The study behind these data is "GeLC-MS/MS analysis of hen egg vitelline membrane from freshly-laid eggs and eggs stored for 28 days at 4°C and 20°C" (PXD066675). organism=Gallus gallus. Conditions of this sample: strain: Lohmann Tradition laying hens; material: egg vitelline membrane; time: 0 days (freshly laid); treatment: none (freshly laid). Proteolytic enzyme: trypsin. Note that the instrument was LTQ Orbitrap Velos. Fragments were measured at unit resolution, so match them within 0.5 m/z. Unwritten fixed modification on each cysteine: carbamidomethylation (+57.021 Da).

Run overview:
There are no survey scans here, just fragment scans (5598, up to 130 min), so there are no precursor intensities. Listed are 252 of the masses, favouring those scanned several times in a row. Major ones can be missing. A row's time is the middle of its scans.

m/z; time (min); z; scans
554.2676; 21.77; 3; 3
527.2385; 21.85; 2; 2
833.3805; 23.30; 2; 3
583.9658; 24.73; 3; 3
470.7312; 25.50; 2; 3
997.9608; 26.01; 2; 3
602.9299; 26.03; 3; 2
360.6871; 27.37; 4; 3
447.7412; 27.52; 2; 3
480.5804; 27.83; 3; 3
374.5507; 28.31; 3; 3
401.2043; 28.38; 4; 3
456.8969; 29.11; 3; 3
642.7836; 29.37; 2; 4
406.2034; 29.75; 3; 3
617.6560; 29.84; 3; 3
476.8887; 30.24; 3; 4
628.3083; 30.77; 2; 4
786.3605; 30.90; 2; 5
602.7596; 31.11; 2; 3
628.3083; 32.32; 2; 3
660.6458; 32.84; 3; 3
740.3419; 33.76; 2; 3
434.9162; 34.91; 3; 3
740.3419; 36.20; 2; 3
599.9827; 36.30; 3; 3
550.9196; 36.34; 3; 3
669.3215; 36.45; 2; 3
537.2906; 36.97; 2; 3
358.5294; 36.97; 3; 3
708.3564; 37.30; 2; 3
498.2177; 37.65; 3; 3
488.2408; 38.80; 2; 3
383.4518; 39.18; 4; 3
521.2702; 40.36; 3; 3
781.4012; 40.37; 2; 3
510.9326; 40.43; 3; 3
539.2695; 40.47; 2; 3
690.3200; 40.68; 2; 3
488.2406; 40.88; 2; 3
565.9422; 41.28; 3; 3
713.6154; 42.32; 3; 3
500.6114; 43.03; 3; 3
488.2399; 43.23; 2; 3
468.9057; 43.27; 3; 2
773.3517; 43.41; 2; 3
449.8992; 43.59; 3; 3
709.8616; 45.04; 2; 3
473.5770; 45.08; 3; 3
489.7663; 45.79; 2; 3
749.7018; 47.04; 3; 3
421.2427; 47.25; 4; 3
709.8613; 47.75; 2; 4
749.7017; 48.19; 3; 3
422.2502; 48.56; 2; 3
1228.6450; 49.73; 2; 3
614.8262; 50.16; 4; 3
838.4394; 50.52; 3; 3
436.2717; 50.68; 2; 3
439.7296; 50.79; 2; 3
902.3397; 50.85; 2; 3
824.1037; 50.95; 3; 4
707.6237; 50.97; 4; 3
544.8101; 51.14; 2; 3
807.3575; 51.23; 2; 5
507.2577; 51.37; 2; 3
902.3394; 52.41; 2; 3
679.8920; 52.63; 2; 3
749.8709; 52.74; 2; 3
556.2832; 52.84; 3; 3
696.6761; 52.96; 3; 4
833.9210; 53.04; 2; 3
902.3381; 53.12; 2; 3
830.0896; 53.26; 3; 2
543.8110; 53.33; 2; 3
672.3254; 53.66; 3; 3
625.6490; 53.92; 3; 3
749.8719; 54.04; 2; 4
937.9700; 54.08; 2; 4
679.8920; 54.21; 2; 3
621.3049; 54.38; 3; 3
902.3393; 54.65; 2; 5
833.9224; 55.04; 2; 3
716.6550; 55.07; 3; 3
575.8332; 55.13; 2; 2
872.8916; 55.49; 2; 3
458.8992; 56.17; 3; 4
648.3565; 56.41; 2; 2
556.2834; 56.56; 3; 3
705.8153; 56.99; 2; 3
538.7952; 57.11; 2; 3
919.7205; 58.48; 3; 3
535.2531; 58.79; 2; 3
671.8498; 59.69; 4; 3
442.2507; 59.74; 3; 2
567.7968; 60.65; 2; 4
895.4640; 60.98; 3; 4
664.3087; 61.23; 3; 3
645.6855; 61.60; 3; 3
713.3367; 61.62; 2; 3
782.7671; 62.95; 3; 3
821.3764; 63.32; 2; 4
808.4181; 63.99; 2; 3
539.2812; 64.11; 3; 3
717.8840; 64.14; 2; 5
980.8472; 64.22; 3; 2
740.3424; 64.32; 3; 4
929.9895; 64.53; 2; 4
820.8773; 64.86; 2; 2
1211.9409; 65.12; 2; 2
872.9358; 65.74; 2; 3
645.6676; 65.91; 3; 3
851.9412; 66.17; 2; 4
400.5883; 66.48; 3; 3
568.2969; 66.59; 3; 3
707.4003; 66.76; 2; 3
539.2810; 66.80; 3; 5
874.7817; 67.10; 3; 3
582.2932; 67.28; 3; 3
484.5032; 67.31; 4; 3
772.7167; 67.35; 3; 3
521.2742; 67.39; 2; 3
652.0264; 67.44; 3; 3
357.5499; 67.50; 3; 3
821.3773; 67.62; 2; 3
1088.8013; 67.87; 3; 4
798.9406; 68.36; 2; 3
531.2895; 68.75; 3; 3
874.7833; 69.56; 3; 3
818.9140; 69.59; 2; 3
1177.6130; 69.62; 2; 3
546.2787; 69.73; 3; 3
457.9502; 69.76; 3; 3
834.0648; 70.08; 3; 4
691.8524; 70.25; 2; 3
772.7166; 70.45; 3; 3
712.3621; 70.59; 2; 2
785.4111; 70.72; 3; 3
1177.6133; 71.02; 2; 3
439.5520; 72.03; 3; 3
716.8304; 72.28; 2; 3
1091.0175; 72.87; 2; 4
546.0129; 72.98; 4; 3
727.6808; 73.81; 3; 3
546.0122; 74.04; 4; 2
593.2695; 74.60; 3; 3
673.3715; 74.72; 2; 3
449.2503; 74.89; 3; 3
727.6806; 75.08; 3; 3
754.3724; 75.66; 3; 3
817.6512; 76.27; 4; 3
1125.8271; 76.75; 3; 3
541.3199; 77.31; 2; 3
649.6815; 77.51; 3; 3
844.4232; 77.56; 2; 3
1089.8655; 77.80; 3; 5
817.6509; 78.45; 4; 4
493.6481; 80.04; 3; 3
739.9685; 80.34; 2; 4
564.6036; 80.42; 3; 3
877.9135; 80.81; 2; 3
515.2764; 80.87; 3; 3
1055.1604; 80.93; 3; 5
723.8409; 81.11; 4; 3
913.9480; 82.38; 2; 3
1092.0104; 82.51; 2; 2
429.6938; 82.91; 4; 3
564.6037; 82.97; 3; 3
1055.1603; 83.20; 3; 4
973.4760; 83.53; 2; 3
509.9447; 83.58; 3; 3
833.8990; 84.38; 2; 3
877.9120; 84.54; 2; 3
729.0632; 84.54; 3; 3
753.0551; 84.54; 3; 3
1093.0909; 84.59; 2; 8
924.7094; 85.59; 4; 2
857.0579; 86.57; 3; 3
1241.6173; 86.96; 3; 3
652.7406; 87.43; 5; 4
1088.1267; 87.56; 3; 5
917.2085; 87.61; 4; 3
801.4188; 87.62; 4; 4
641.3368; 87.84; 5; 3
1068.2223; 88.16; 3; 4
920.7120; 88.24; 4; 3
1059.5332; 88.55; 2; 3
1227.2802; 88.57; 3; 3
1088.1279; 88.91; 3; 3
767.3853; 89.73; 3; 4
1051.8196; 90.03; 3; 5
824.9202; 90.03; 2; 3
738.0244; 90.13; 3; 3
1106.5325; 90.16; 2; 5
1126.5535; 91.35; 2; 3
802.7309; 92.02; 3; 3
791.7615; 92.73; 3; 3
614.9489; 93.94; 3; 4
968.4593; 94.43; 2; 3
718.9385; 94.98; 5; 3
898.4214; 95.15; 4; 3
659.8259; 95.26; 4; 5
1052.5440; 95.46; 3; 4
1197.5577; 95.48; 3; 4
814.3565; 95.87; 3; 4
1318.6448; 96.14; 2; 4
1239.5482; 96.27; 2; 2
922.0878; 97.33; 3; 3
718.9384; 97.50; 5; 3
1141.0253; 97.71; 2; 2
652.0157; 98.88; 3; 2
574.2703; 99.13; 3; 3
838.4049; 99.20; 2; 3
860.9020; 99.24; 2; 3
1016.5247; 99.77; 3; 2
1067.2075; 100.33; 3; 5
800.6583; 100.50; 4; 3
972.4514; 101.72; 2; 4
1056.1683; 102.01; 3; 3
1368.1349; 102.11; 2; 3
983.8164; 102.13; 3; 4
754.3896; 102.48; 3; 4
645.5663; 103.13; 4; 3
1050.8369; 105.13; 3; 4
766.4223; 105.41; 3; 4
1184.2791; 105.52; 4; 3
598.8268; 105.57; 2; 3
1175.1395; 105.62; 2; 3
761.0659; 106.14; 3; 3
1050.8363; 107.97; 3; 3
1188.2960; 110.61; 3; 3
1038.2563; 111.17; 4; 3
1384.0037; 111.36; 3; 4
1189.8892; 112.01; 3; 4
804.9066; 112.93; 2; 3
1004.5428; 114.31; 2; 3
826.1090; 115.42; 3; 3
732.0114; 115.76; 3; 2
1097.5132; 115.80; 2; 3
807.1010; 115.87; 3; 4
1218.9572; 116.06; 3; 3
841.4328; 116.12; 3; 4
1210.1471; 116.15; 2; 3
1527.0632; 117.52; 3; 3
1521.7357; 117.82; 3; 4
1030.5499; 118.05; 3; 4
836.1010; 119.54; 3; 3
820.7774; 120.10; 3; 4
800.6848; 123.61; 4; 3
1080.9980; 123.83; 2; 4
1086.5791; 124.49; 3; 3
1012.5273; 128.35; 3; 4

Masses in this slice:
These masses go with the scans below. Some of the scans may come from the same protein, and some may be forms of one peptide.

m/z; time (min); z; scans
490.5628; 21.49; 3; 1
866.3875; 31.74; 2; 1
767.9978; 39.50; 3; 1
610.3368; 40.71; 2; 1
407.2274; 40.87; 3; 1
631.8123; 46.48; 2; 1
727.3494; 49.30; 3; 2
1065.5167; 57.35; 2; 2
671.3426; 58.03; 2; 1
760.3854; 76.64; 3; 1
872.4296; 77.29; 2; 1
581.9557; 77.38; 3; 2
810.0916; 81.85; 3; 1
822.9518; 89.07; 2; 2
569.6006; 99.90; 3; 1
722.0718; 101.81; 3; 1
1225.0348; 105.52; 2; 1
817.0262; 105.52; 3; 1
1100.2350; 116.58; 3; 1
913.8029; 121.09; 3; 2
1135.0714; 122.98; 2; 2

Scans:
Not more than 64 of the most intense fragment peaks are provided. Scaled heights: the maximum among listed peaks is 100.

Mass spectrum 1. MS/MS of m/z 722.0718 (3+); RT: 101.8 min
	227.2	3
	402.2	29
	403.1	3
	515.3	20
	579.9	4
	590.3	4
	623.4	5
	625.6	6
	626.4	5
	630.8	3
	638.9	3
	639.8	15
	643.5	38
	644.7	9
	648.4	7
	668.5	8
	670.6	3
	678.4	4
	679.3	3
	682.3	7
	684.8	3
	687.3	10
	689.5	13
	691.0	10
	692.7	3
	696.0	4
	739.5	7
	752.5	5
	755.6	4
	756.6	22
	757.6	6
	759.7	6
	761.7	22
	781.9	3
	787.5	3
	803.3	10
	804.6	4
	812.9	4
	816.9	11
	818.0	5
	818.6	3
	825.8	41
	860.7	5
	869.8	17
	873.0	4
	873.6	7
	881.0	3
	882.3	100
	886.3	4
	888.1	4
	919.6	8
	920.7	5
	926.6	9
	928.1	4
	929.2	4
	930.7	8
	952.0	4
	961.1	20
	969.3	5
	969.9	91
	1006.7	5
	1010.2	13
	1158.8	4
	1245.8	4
Interpreted peaks: y4 at 402.2; y6 at 643.5; y7 at 756.6; y8 at 919.6; y9 at 1006.7; y12^2 at 689.5; y15^2 at 869.8; y17^2 at 969.9; b2 at 227.2; b7 at 787.5; b10 at 1158.8; b11 at 1245.8; b13^2 at 761.7; b14^2 at 825.8; b15^2 at 882.3; b16^2 at 930.7; y5 or b9^2 at 515.3; b14-18^2 or b14-17^2 at 816.9; y4 iso1 at 403.1; y7 iso1 at 757.6; y8 iso1 at 920.7
Putative peptide: LISINFVNKESYLQIPSAK
ID confidence: 99%
Alternatives: none
From: Slit homolog 2 protein (SLIT2, A0A8V0Y6V4)

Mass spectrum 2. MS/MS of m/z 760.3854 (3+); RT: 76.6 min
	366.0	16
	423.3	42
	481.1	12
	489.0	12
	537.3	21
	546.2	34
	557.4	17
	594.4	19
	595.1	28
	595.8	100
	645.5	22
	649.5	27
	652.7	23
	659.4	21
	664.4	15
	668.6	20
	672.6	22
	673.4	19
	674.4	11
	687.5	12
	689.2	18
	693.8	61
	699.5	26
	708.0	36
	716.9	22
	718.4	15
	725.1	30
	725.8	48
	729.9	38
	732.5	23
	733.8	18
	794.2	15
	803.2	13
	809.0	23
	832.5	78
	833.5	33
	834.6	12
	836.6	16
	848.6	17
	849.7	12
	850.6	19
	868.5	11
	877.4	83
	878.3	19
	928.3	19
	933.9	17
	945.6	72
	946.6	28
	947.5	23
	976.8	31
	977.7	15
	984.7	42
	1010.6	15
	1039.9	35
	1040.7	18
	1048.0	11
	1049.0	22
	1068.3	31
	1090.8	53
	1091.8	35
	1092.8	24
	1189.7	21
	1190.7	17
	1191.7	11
Interpreted peaks: y4 at 557.4; y5 at 672.6; y6 at 832.5; y7 at 945.6; y9 at 1189.7; y10^2 at 652.7; y14^2 at 877.4; y15^2 at 933.9; b8 at 848.6; b9 at 976.8; b9^2 at 489.0; b10 at 1090.8; b10^2 at 546.2; b17^2 at 1010.6; y6 iso1 at 833.5; b8 iso1 at 849.7; y7 iso1 at 946.6; b9 iso1 at 977.7; b10 iso1 at 1091.8; y9 iso1 at 1190.7
Putative peptide: AIQTLHLAQNPFICDCHLK
ID confidence: 99%
Alternatives: none
From: Slit homolog 2 protein (SLIT2, A0A8V0Y6V4)

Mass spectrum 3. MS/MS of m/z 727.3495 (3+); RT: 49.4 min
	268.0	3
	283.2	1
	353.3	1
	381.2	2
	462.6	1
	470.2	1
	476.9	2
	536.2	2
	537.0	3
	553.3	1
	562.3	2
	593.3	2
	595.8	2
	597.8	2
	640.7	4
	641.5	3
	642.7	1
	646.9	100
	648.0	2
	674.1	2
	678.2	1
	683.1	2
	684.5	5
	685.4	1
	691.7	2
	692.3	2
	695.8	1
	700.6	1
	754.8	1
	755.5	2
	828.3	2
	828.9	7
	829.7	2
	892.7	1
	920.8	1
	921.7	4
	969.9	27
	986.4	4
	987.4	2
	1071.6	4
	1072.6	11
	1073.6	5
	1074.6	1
Interpreted peaks: y14^2 at 828.9; y17^2 at 969.9; y17^3 at 646.9; y18^3 at 684.5
Putative peptide: EIPGKFSVQAHGSCCVFTR
ID confidence: 90%
Alternatives: none
From: Alpha-2-macroglobulin like 1 (A2ML1, A0A8V0ZQ48)

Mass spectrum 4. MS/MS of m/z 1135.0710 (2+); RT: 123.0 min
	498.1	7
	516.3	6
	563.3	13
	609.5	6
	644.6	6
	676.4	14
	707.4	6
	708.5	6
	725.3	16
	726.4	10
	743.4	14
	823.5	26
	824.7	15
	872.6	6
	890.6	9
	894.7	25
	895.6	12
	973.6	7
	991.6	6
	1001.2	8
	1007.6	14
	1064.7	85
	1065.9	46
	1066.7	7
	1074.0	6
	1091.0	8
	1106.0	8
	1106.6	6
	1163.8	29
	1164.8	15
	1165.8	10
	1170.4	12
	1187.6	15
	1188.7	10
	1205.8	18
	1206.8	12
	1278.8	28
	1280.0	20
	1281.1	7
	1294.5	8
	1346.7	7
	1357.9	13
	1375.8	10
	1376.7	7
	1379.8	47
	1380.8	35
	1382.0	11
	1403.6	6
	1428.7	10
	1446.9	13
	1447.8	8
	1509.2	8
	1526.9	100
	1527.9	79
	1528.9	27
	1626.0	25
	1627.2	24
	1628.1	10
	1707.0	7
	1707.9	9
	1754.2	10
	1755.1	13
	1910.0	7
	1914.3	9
Interpreted peaks: y5 at 563.3; y6 at 676.4; y7 at 823.5; y8 at 894.7; y9 at 1007.6; y10 at 1064.7; y11 at 1163.8; y12 at 1278.8; y13 at 1379.8; y14 at 1526.9; y15 at 1626.0; y16 at 1754.2; b7 at 516.3; b8 at 644.6; b9 at 743.4; b10 at 890.6; b11 at 991.6; b12 at 1106.6; b13 at 1205.8; b15 at 1375.8; b18 at 1707.0; b9-18 at 725.3; b10-18 at 872.6; b11-18 at 973.6; b13-18 at 1187.6; b16-18 at 1428.7; y8 iso1 at 895.6; y10 iso1 at 1065.9; y11 iso1 at 1164.8; b13-18 iso1 at 1188.7; b13 iso1 at 1206.8; b15 iso1 at 1376.7; y13 iso1 at 1380.8; y14 iso1 at 1527.9; y15 iso1 at 1627.2; y16 iso1 at 1755.1
Putative peptide: GGGADSAQVFTDVGLAFLSDTIK
ID confidence: 99%
Alternatives: none
From: Complement C4A (Chido/Rodgers blood group) (C4A, A0A8V0XH43)

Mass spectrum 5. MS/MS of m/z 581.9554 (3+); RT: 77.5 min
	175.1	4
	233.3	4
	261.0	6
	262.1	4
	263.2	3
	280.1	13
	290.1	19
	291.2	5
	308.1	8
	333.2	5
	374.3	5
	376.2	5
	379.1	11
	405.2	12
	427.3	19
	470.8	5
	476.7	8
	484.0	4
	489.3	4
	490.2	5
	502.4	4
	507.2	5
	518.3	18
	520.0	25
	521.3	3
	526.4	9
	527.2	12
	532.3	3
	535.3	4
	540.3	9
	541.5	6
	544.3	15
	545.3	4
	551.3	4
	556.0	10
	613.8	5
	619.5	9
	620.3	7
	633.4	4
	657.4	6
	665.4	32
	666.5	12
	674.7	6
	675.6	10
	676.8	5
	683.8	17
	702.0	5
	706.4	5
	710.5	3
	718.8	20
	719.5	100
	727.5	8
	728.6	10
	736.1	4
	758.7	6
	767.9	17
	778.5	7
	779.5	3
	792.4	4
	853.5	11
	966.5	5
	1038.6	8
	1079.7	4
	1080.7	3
Interpreted peaks: y1 at 175.1; y2 at 290.1; y3 at 405.2; y4 at 518.3; y5 at 665.4; y5^2 at 333.2; y6 at 778.5; y8 at 1038.6; y8^2 at 520.0; y10^2 at 619.5; y11^2 at 683.8; y13^2 at 792.4; b2 at 308.1; b3 at 379.1; b4 at 507.2; b6 at 706.4; b8 at 966.5; b9 at 1079.7; b9^2 at 540.3; b10^2 at 613.8; b4-18 at 489.3; b4-17 at 490.2; a2 at 280.1; y12^2 or b12-18^2 at 718.8; y5 iso1 at 666.5; y6 iso1 at 779.5; b9 iso1 at 1080.7
Putative peptide: CFAQAKPYIFLDDR
ID confidence: 99%
Alternatives: none
From: Alpha-2-macroglobulin like 1 (A2ML1, A0A8V0ZQ48)

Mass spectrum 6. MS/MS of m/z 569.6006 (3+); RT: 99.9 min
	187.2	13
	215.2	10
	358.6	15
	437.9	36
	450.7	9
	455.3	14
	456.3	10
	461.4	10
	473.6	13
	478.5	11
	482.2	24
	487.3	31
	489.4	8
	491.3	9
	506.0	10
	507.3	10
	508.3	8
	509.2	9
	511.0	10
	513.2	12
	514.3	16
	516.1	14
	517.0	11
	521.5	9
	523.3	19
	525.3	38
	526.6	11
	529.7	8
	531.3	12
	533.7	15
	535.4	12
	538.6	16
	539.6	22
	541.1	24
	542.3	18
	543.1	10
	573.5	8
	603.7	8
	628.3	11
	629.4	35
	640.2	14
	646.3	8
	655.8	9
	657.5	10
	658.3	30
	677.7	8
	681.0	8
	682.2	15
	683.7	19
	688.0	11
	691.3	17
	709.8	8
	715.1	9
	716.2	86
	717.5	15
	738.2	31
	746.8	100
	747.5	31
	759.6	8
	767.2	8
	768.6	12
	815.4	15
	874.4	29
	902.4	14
Interpreted peaks: y3 at 482.2; y4 at 629.4; y5 at 716.2; y5^2 at 358.6; y6 at 815.4; y7 at 902.4; y8^2 at 525.3; y13^2 at 746.8; b2 at 215.2; b7 at 658.3; b9-18 at 874.4; b9-18^2 at 437.9; b10-18^2 at 487.3; a2 at 187.2
Putative peptide: TIADSAVFSVSM(ox)CFR
ID confidence: 99%
Alternatives: none
From: Alpha-2-macroglobulin like 1 (A2ML1, A0A8V0ZQ48)

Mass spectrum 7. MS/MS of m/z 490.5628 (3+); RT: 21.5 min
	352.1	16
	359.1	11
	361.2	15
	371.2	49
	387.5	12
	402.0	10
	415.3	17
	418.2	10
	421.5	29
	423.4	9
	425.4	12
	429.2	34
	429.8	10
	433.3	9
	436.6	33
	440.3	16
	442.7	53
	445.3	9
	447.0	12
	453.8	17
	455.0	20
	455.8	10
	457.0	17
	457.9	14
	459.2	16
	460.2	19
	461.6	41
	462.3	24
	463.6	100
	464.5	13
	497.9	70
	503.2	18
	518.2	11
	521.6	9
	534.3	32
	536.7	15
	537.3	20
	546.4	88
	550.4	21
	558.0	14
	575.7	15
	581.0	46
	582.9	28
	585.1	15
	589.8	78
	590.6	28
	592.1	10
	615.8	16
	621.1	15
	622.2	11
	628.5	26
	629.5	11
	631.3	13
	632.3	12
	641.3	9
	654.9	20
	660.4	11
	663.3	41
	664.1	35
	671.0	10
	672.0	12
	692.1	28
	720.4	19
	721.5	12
Interpreted peaks: y3 at 371.2; y4 at 534.3; y5 at 720.4; y6^2 at 429.2; y7^2 at 497.9; y8^2 at 546.4; y9^2 at 589.8; y10^2 at 663.3; y10^3 at 442.7; y11^2 at 692.1; b9^2 at 550.4
Putative peptide: SGM(ox)SPHHWYPVR
ID confidence: 99%
Alternatives: none
From: Alpha-2-macroglobulin like 1 (A2ML1, A0A8V0ZQ48)

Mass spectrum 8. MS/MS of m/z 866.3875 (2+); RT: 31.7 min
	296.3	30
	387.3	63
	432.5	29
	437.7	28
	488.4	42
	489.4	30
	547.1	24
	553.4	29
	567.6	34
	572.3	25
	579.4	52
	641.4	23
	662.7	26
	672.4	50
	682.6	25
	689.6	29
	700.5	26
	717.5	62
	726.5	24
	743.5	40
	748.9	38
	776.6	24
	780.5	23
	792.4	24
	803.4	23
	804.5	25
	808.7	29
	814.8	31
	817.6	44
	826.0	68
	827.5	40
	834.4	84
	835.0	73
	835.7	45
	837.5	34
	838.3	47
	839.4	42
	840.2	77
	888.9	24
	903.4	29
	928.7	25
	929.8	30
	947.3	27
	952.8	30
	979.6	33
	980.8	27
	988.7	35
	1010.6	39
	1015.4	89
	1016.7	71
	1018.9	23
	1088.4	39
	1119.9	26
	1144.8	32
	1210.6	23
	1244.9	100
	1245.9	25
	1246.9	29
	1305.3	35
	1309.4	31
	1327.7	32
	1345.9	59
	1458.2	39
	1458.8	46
Interpreted peaks: y3 at 432.5; y4 at 579.4; y5 at 726.5; y6 at 827.5; y7 at 928.7; y8 at 1015.4; y10 at 1244.9; y11 at 1345.9; y12 at 1458.8; b3 at 387.3; b4 at 488.4; b6 at 717.5; b7 at 804.5; b6-17 at 700.5; a6 at 689.6; a7 at 776.6; y10 iso1 at 1245.9
Putative peptide: LCLTTQSTTM(ox)M(ox)QER
ID confidence: 99%
Alternatives: none
From: Alpha-2-macroglobulin like 1 (A2ML1, A0A8V0ZQ48)

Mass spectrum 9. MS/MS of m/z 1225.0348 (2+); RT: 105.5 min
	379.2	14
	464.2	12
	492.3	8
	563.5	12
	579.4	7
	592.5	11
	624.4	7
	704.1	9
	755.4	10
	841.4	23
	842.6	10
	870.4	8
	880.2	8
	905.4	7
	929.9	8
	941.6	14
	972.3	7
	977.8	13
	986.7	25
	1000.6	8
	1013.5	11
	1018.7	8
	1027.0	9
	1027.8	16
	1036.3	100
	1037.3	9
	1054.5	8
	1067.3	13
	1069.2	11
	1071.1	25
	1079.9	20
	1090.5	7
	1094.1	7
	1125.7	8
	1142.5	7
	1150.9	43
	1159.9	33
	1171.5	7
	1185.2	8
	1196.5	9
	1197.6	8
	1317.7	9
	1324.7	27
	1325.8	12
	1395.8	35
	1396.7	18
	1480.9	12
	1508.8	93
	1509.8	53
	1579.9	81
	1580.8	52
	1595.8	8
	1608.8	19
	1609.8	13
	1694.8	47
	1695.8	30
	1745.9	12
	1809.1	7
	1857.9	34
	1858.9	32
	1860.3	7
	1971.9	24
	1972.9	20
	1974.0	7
Interpreted peaks: y3 at 379.2; y5 at 592.5; y6 at 755.4; y7 at 870.4; y8 at 941.6; y9 at 1054.5; y10 at 1125.7; y14 at 1608.8; y15 at 1745.9; y18^2 at 1094.1; b6 at 841.4; b9 at 1196.5; b10 at 1324.7; b11 at 1395.8; b12 at 1508.8; b13 at 1579.9; b14 at 1694.8; b15 at 1857.9; b16 at 1971.9; b16^2 at 986.7; b18^2 at 1079.9; b19^2 at 1159.9; y17-18^2 or b17-17^2 at 1027.8; b17^2 or y17^2 at 1036.3; b6 iso1 at 842.6; b9 iso1 at 1197.6; b10 iso1 at 1325.8; b11 iso1 at 1396.7; b12 iso1 at 1509.8; b13 iso1 at 1580.8; y14 iso1 at 1609.8; b14 iso1 at 1695.8; b15 iso1 at 1858.9; b16 iso1 at 1972.9
Putative peptide: VYDYYHPEEQALADYNVSCI
ID confidence: 99%
Alternatives: none
From: Alpha-2-macroglobulin like 1 (A2ML1, A0A8V0ZQ48)

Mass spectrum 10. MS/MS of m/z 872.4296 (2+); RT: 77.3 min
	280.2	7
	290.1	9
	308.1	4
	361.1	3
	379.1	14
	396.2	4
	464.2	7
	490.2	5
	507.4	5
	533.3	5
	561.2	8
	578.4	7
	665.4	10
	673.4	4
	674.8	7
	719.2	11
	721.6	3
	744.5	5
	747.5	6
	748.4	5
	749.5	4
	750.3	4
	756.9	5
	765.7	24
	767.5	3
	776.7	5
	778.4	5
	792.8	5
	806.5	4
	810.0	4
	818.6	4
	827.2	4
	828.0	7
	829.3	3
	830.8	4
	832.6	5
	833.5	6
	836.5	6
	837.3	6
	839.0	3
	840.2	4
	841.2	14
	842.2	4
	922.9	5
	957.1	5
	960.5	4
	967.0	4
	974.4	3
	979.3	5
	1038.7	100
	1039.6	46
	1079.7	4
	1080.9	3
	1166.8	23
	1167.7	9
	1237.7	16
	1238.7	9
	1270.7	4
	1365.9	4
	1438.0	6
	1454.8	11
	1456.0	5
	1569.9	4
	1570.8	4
The same neutral mass as scan 5, in a different charge state and at about the same time. The peaks in common include scan 5's b2, b3, b4, b9, y5, y6 and y8.
Interpreted peaks: y5 at 665.4; y6 at 778.4; y8 at 1038.7; y9 at 1166.8; y10 at 1237.7; y11 at 1365.9; y12^2 at 719.2; b2 at 308.1; b3 at 379.1; b4 at 507.4; b5 at 578.4; b9 at 1079.7; b12 at 1454.8; b13 at 1569.9; b3-18 at 361.1; b4-17 at 490.2; b5-17 at 561.2; a2 at 280.2; y2 or b2-18 at 290.1; y8 iso1 at 1039.6; y9 iso1 at 1167.7; y10 iso1 at 1238.7; b12 iso1 at 1456.0; b13 iso1 at 1570.8
Putative peptide: CFAQAKPYIFLDDR
ID confidence: 99%
Alternatives: none
From: Alpha-2-macroglobulin like 1 (A2ML1, A0A8V0ZQ48)

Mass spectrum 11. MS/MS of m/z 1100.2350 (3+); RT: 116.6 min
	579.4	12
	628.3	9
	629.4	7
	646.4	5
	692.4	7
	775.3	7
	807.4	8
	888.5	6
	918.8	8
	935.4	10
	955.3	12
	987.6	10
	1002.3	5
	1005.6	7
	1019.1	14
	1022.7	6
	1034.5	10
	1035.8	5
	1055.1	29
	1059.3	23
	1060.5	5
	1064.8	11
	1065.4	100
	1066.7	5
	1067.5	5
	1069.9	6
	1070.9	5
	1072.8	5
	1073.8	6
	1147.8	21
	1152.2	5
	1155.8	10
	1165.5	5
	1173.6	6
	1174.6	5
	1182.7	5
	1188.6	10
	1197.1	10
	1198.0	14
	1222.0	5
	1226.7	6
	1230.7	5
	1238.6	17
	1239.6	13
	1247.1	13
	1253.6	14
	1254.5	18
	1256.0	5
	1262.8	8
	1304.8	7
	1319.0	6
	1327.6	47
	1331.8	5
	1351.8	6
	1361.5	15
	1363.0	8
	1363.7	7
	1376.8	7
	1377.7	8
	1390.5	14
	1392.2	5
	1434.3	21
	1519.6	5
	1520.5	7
Interpreted peaks: y5 at 579.4; y6 at 692.4; y7 at 807.4; y8 at 935.4; y9 at 1034.5; y11 at 1238.6; y17^2 at 955.3; y18^2 at 1019.1; y21^2 at 1147.8; y22^2 at 1197.1; y23^2 at 1253.6; y24^2 at 1327.6; y25^2 at 1376.8; b6 at 646.4; b9 at 1005.6; b12 at 1262.8; b20^2 at 1059.3; b22^2 at 1182.7; b23^2 at 1247.1; b6-18 at 628.3; b7-18 at 775.3; b8-18 at 888.5; y22-17^2 or y22-18^2 at 1188.6; y11 iso1 at 1239.6
Putative peptide: EFGVNVFIVSVAKPTTEELGM(ox)VQDIGFIDK
ID confidence: 99%
Alternatives: none
From: Cochlin (COCH, O42163)

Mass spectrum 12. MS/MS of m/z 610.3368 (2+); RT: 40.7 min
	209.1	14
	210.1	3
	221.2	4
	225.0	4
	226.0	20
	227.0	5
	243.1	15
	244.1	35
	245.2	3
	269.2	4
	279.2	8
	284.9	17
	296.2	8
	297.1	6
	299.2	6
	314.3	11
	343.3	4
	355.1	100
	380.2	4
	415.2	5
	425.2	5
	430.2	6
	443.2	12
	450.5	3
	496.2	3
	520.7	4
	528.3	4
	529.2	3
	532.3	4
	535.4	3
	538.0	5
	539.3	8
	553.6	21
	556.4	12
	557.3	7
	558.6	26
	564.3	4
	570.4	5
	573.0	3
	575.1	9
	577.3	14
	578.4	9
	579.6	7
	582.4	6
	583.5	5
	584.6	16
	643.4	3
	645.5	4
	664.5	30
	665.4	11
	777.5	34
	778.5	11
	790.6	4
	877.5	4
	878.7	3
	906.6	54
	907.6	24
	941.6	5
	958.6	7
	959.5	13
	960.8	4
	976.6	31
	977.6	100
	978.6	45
Interpreted peaks: y2 at 244.1; y3 at 343.3; y5 at 577.3; y6 at 664.5; y7 at 777.5; y8 at 906.6; y9 at 977.6; y10^2 at 553.6; b3 at 314.3; b4 at 443.2; b5 at 556.4; b6 at 643.4; b7 at 790.6; b8 at 877.5; b9 at 976.6; b3-18 at 296.2; b4-18 at 425.2; b5-17 at 539.3; b9-18 at 958.6; b9-17 at 959.5; y6 iso1 at 665.4; y7 iso1 at 778.5; y8 iso1 at 907.6; y9 iso1 at 978.6
Putative peptide: NKAELSFSVPK
ID confidence: 99%
Alternatives: none
From: Alpha-2-macroglobulin like 1 (A2ML1, A0A8V0ZQ48)

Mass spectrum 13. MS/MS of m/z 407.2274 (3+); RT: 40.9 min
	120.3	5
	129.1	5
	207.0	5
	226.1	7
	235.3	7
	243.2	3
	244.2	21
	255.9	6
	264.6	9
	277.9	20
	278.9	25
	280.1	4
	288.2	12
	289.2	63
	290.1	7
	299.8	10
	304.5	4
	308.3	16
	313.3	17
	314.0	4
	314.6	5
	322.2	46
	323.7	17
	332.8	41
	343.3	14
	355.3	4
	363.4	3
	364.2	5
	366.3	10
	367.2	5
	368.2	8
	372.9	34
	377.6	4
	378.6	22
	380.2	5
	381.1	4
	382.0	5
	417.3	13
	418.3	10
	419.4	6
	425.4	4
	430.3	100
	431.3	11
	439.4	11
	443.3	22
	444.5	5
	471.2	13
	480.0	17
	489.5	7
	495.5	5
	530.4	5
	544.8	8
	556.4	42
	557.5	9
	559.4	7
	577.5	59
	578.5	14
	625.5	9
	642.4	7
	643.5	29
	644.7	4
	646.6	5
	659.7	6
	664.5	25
Same neutral mass as scan 12, in a different charge state and at about the same time. Recurring here: scan 12's b4, b5, b6, y2, y3, y5 and y6.
Interpreted peaks: y2 at 244.2; y3 at 343.3; y4 at 430.3; y5 at 577.5; y5^2 at 289.2; y6 at 664.5; y6^2 at 332.8; b2 at 243.2; b4 at 443.3; b5 at 556.4; b5^2 at 278.9; b6 at 643.5; b6^2 at 322.2; b8^2 at 439.4; y5-18 at 559.4; y6-18^2 at 323.7; b6-18^2 at 313.3; b9-18^2 at 480.0; F immonium at 120.3; y4 iso1 at 431.3; b5 iso1 at 557.5; y5 iso1 at 578.5; b6 iso1 at 644.7
Putative peptide: NKAELSFSVPK
ID confidence: 99%
Alternatives: none
From: Alpha-2-macroglobulin like 1 (A2ML1, A0A8V0ZQ48)

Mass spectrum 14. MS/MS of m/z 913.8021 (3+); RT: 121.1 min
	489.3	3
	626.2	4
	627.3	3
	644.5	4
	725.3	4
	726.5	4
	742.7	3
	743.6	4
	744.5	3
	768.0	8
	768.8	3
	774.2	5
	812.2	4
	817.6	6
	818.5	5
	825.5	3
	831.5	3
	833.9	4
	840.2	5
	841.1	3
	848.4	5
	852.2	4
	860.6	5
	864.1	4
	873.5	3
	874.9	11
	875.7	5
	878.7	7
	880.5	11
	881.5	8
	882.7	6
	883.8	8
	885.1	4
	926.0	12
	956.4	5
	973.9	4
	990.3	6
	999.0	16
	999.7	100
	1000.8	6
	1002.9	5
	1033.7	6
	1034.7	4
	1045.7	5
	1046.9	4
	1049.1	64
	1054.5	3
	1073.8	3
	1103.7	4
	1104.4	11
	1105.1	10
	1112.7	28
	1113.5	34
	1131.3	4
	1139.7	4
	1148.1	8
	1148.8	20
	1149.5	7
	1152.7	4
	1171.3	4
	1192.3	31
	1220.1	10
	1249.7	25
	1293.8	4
Interpreted peaks: y4 at 489.3; y7 at 831.5; y9 at 1033.7; y11 at 1293.8; y14^2 at 768.0; y15^2 at 817.6; y16^2 at 874.9; y17^2 at 926.0; y18^2 at 999.0; y20^2 at 1112.7; b8-18 at 626.2; b9-18 at 725.3; y9 iso1 at 1034.7
Putative peptide: GGGADSAQVFTDVGLAFLSDTIKSNLR
ID confidence: 90%
Alternatives: none
From: Complement C4A (Chido/Rodgers blood group) (C4A, A0A8V0XH43)

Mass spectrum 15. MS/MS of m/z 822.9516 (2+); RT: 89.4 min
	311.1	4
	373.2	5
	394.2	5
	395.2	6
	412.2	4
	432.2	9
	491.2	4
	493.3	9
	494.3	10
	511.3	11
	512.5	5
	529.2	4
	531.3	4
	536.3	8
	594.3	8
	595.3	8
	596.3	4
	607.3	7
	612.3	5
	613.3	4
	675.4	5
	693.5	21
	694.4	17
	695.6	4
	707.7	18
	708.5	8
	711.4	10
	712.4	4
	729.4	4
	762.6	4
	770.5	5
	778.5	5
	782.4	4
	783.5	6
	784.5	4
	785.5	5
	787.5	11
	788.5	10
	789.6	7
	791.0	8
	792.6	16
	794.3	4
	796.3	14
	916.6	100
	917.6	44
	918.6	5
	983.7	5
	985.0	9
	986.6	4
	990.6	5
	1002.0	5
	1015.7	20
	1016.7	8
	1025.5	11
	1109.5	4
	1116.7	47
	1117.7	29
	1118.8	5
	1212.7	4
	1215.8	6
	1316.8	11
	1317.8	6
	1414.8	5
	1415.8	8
Interpreted peaks: y4 at 491.2; y8 at 916.6; y9 at 1015.7; y10 at 1116.7; y11 at 1215.8; y12 at 1316.8; y13 at 1415.8; b7 at 729.4; y3-17 at 373.2; b5-18 at 511.3; b7-18 at 711.4; y8 iso1 at 917.6; y9 iso1 at 1016.7; y10 iso1 at 1117.7; y12 iso1 at 1317.8
Putative peptide: QTVTVTVPNTITGWK
ID confidence: 99%
Alternatives: none
From: Alpha-2-macroglobulin like 1 (A2ML1, A0A8V0ZQ48)

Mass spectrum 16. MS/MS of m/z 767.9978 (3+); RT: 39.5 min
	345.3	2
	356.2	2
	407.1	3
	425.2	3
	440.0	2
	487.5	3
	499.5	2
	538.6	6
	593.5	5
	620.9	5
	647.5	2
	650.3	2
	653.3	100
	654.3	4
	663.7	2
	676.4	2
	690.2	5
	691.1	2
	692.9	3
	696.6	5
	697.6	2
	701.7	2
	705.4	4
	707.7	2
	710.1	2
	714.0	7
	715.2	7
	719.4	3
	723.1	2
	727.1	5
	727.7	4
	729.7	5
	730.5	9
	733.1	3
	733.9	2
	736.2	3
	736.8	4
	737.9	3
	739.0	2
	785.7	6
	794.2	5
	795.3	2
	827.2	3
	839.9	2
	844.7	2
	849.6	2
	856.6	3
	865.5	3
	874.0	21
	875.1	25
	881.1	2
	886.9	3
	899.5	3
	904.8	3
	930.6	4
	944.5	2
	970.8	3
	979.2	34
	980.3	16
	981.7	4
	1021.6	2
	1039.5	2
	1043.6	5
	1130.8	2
Interpreted peaks: y14^2 at 874.0; y15^2 at 930.6; y16^2 at 979.2; y16^3 at 653.3; y17^2 at 1043.6; b4-18 at 425.2
Putative peptide: ESEPICQCLSGYQGEKCEK
ID confidence: 99%
Alternatives: none
From: Slit homolog 2 protein (SLIT2, A0A8V0Y6V4)

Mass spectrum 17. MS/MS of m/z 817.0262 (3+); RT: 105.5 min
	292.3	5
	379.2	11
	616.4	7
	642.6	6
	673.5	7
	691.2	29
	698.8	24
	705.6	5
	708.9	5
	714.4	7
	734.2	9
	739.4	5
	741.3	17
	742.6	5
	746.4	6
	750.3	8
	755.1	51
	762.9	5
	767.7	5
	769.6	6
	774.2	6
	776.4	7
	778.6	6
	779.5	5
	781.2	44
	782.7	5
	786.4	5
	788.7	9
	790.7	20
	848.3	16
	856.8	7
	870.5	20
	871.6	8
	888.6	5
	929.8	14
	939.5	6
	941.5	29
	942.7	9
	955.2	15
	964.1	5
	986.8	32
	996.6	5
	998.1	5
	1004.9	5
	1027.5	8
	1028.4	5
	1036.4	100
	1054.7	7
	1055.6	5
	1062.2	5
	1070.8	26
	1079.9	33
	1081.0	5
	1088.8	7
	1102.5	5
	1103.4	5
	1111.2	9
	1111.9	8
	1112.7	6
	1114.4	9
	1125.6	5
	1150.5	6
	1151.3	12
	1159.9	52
Same neutral mass as scan 9, in a different charge state and at about the same time. The peaks in common include scan 9's b16^2, b18^2, b19^2, y3, y7, y8, y9 and y10.
Interpreted peaks: y2 at 292.3; y3 at 379.2; y7 at 870.5; y8 at 941.5; y9 at 1054.7; y10 at 1125.6; y16^2 at 955.2; b11^2 at 698.8; b13^2 at 790.7; b14^2 at 848.3; b15^2 at 929.8; b16^2 at 986.8; b18^2 at 1079.9; b19^2 at 1159.9; b12^2 or y6 at 755.1; y17^2 or b17^2 at 1036.4; y7 iso1 at 871.6; y8 iso1 at 942.7; y9 iso1 at 1055.6
Putative peptide: VYDYYHPEEQALADYNVSCI
ID confidence: 99%
Alternatives: none
From: Alpha-2-macroglobulin like 1 (A2ML1, A0A8V0ZQ48)

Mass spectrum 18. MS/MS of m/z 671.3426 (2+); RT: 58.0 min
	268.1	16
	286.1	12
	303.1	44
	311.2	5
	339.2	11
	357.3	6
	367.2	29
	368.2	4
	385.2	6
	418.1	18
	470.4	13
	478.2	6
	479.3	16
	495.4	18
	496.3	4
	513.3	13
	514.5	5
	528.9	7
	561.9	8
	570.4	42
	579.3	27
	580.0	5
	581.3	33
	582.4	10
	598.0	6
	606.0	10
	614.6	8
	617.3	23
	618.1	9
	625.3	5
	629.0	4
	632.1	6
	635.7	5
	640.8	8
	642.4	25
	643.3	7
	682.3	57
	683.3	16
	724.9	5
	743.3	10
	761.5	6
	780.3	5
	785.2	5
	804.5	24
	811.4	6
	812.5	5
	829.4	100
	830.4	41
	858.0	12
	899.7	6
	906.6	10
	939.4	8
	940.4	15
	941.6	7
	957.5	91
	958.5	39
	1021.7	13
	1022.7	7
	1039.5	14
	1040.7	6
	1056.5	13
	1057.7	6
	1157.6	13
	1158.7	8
Interpreted peaks: y2 at 303.1; y3 at 418.1; y4 at 581.3; y5 at 682.3; y6 at 829.4; y7 at 957.5; y7^2 at 479.3; y8 at 1056.5; y8^2 at 528.9; y9 at 1157.6; y9^2 at 579.3; b3 at 286.1; b4 at 385.2; b5 at 513.3; b7 at 761.5; b9 at 1039.5; y6-18 at 811.4; y7-18 at 939.4; y7-17 at 940.4; y7-18^2 at 470.4; y9-18^2 at 570.4; b3-18 at 268.1; b4-18 at 367.2; b5-18 at 495.4; b6-18 at 642.4; b8-18 at 906.6; a4 at 357.3; b4-18 iso1 at 368.2; b5 iso1 at 514.5; y4 iso1 at 582.4; y5 iso1 at 683.3; y6 iso1 at 830.4; y7 iso1 at 958.5; b9 iso1 at 1040.7; y9 iso1 at 1158.7
Putative peptide: IATVQFTYDQR
ID confidence: 99%
Alternatives: none
From: Cochlin (COCH, O42163)

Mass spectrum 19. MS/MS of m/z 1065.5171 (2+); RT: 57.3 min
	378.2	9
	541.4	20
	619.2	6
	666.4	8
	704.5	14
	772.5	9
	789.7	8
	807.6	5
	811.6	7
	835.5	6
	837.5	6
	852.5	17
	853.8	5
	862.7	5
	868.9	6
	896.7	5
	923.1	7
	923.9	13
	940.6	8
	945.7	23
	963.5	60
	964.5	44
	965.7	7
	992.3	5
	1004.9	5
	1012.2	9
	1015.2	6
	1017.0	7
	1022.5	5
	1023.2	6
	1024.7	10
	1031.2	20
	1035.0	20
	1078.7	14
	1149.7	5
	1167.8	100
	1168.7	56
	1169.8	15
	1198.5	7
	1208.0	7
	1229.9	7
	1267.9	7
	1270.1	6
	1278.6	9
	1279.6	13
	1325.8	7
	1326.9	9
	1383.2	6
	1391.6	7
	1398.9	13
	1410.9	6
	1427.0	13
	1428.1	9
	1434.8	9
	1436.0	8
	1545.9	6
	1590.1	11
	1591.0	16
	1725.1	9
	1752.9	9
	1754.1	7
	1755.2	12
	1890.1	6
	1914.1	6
Interpreted peaks: y3 at 378.2; y4 at 541.4; y5 at 704.5; y7 at 862.7; y8 at 963.5; y9 at 1078.7; y11 at 1278.6; y12 at 1434.8; b7 at 852.5; b8 at 923.9; b10 at 1167.8; b12 at 1325.8; b13 at 1427.0; b14 at 1590.1; b15 at 1752.9; b7-17 at 835.5; b10-18 at 1149.7; a9 at 1024.7; a13 at 1398.9; a15 at 1725.1; y8 iso1 at 964.5; b10 iso1 at 1168.7; b13 iso1 at 1428.1; y12 iso1 at 1436.0
Putative peptide: LQLNNLRAEDTGTYYCAK
ID confidence: 99%
Alternatives: none
From: Ig-like domain-containing protein (A0A8V0XEJ0)

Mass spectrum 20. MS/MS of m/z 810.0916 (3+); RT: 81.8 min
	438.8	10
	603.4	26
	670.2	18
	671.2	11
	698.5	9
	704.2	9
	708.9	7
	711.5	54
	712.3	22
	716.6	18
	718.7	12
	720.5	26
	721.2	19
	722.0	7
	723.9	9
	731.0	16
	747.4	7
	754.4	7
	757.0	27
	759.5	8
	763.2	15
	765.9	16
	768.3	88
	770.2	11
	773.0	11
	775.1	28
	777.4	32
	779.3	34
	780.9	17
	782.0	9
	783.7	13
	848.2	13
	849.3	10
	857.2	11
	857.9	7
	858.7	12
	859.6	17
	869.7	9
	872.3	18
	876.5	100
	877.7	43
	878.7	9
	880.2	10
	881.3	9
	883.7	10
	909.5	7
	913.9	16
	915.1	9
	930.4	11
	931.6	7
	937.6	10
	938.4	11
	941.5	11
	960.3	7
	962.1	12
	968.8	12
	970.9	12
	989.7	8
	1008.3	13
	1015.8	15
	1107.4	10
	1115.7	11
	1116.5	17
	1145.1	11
Interpreted peaks: y5 at 603.4; y6 at 716.6; y7 at 876.5; y8 at 989.7; y15^2 at 937.6; y17^2 at 1015.8; y19^2 at 1115.7; b12^2 at 670.2; b15^2 at 857.2; b16^2 at 913.9; b17^2 at 970.9; y6-18 at 698.5; b13-18^2 at 711.5; b13^2 or y18^3 at 720.5; b14^2 or y20^3 at 777.4; y7 iso1 at 877.7
Putative peptide: VVAEGVLQREEQTICINSNLR
ID confidence: 99%
Alternatives: none
From: Complement C4A (Chido/Rodgers blood group) (C4A, A0A8V0XH43)

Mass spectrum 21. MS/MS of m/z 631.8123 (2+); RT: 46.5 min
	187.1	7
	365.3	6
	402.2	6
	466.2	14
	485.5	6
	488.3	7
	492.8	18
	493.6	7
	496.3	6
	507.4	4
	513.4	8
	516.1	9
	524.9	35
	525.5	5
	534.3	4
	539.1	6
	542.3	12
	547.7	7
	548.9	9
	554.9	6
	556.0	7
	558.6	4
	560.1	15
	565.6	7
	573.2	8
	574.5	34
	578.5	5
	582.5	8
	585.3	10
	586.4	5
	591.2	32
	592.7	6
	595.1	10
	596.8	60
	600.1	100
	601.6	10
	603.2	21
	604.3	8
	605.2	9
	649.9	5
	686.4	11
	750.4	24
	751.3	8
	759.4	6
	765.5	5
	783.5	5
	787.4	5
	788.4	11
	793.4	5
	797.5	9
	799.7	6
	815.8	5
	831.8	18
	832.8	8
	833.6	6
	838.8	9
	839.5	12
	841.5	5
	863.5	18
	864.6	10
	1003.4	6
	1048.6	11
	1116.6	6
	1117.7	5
Interpreted peaks: y3 at 365.3; y4 at 466.2; y5 at 603.2; y6 at 750.4; y7 at 863.5; y9 at 1048.6; y9^2 at 524.9; y10^2 at 574.5; b5 at 513.4; b7 at 797.5; b10 at 1116.6; y5-18 at 585.3; y9-18^2 at 516.1; b5-17 at 496.3; a2 at 187.1; y5 iso1 at 604.3; y6 iso1 at 751.3; y7 iso1 at 864.6; b10 iso1 at 1117.7
Putative peptide: DVGQLFHTAM(ox)K
ID confidence: 99%
Alternatives: none
From: Alpha-2-macroglobulin like 1 (A2ML1, A0A8V0ZQ48)

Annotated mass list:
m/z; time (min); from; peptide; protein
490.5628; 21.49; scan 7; SGM(ox)SPHHWYPVR; A2ML1
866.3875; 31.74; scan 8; LCLTTQSTTM(ox)M(ox)QER; A2ML1
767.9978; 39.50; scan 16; ESEPICQCLSGYQGEKCEK; SLIT2
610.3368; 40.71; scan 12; NKAELSFSVPK; A2ML1
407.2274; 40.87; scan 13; NKAELSFSVPK; A2ML1
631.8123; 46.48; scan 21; DVGQLFHTAM(ox)K; A2ML1
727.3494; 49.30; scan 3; EIPGKFSVQAHGSCCVFTR; A2ML1
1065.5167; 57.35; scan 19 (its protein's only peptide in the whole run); LQLNNLRAEDTGTYYCAK; Ig-like domain-containing protein (A0A8V0XEJ0) (rests on one peptide)
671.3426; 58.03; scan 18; IATVQFTYDQR; COCH
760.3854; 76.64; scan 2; AIQTLHLAQNPFICDCHLK; SLIT2
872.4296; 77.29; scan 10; CFAQAKPYIFLDDR; A2ML1
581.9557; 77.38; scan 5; CFAQAKPYIFLDDR; A2ML1
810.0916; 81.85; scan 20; VVAEGVLQREEQTICINSNLR; C4A
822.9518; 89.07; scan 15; QTVTVTVPNTITGWK; A2ML1
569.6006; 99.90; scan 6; TIADSAVFSVSM(ox)CFR; A2ML1
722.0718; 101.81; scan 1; LISINFVNKESYLQIPSAK; SLIT2
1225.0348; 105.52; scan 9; VYDYYHPEEQALADYNVSCI; A2ML1
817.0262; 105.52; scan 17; VYDYYHPEEQALADYNVSCI; A2ML1
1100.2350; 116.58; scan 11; EFGVNVFIVSVAKPTTEELGM(ox)VQDIGFIDK; COCH
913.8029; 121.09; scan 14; GGGADSAQVFTDVGLAFLSDTIKSNLR; C4A
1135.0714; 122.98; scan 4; GGGADSAQVFTDVGLAFLSDTIK; C4A

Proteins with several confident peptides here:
- Scans 1, 2 and 16: 3 peptides of Slit homolog 2 protein (SLIT2, A0A8V0Y6V4). These scans cover residues 424-442 and 1144-1181 of its 1533 residues.
- Scans 3, 5, 6, 7, 8, 9, 10, 12, 13, 15, 17 and 21: 9 peptides of Alpha-2-macroglobulin like 1 (A2ML1, A0A8V0ZQ48). These scans cover residues 124-149, 248-261, 325-339, 619-632, 653-663, 868-886, 955-966 and 1009-1028 of its 1028 residues.
- Scans 4, 14 and 20: 3 peptides of Complement C4A (Chido/Rodgers blood group) (C4A, A0A8V0XH43). These scans cover residues 623-649 and 921-941 of its 1687 residues.
- Scans 11 and 18: 2 peptides of Cochlin (COCH, O42163). These scans cover residues 288-317 and 403-413 of its 547 residues.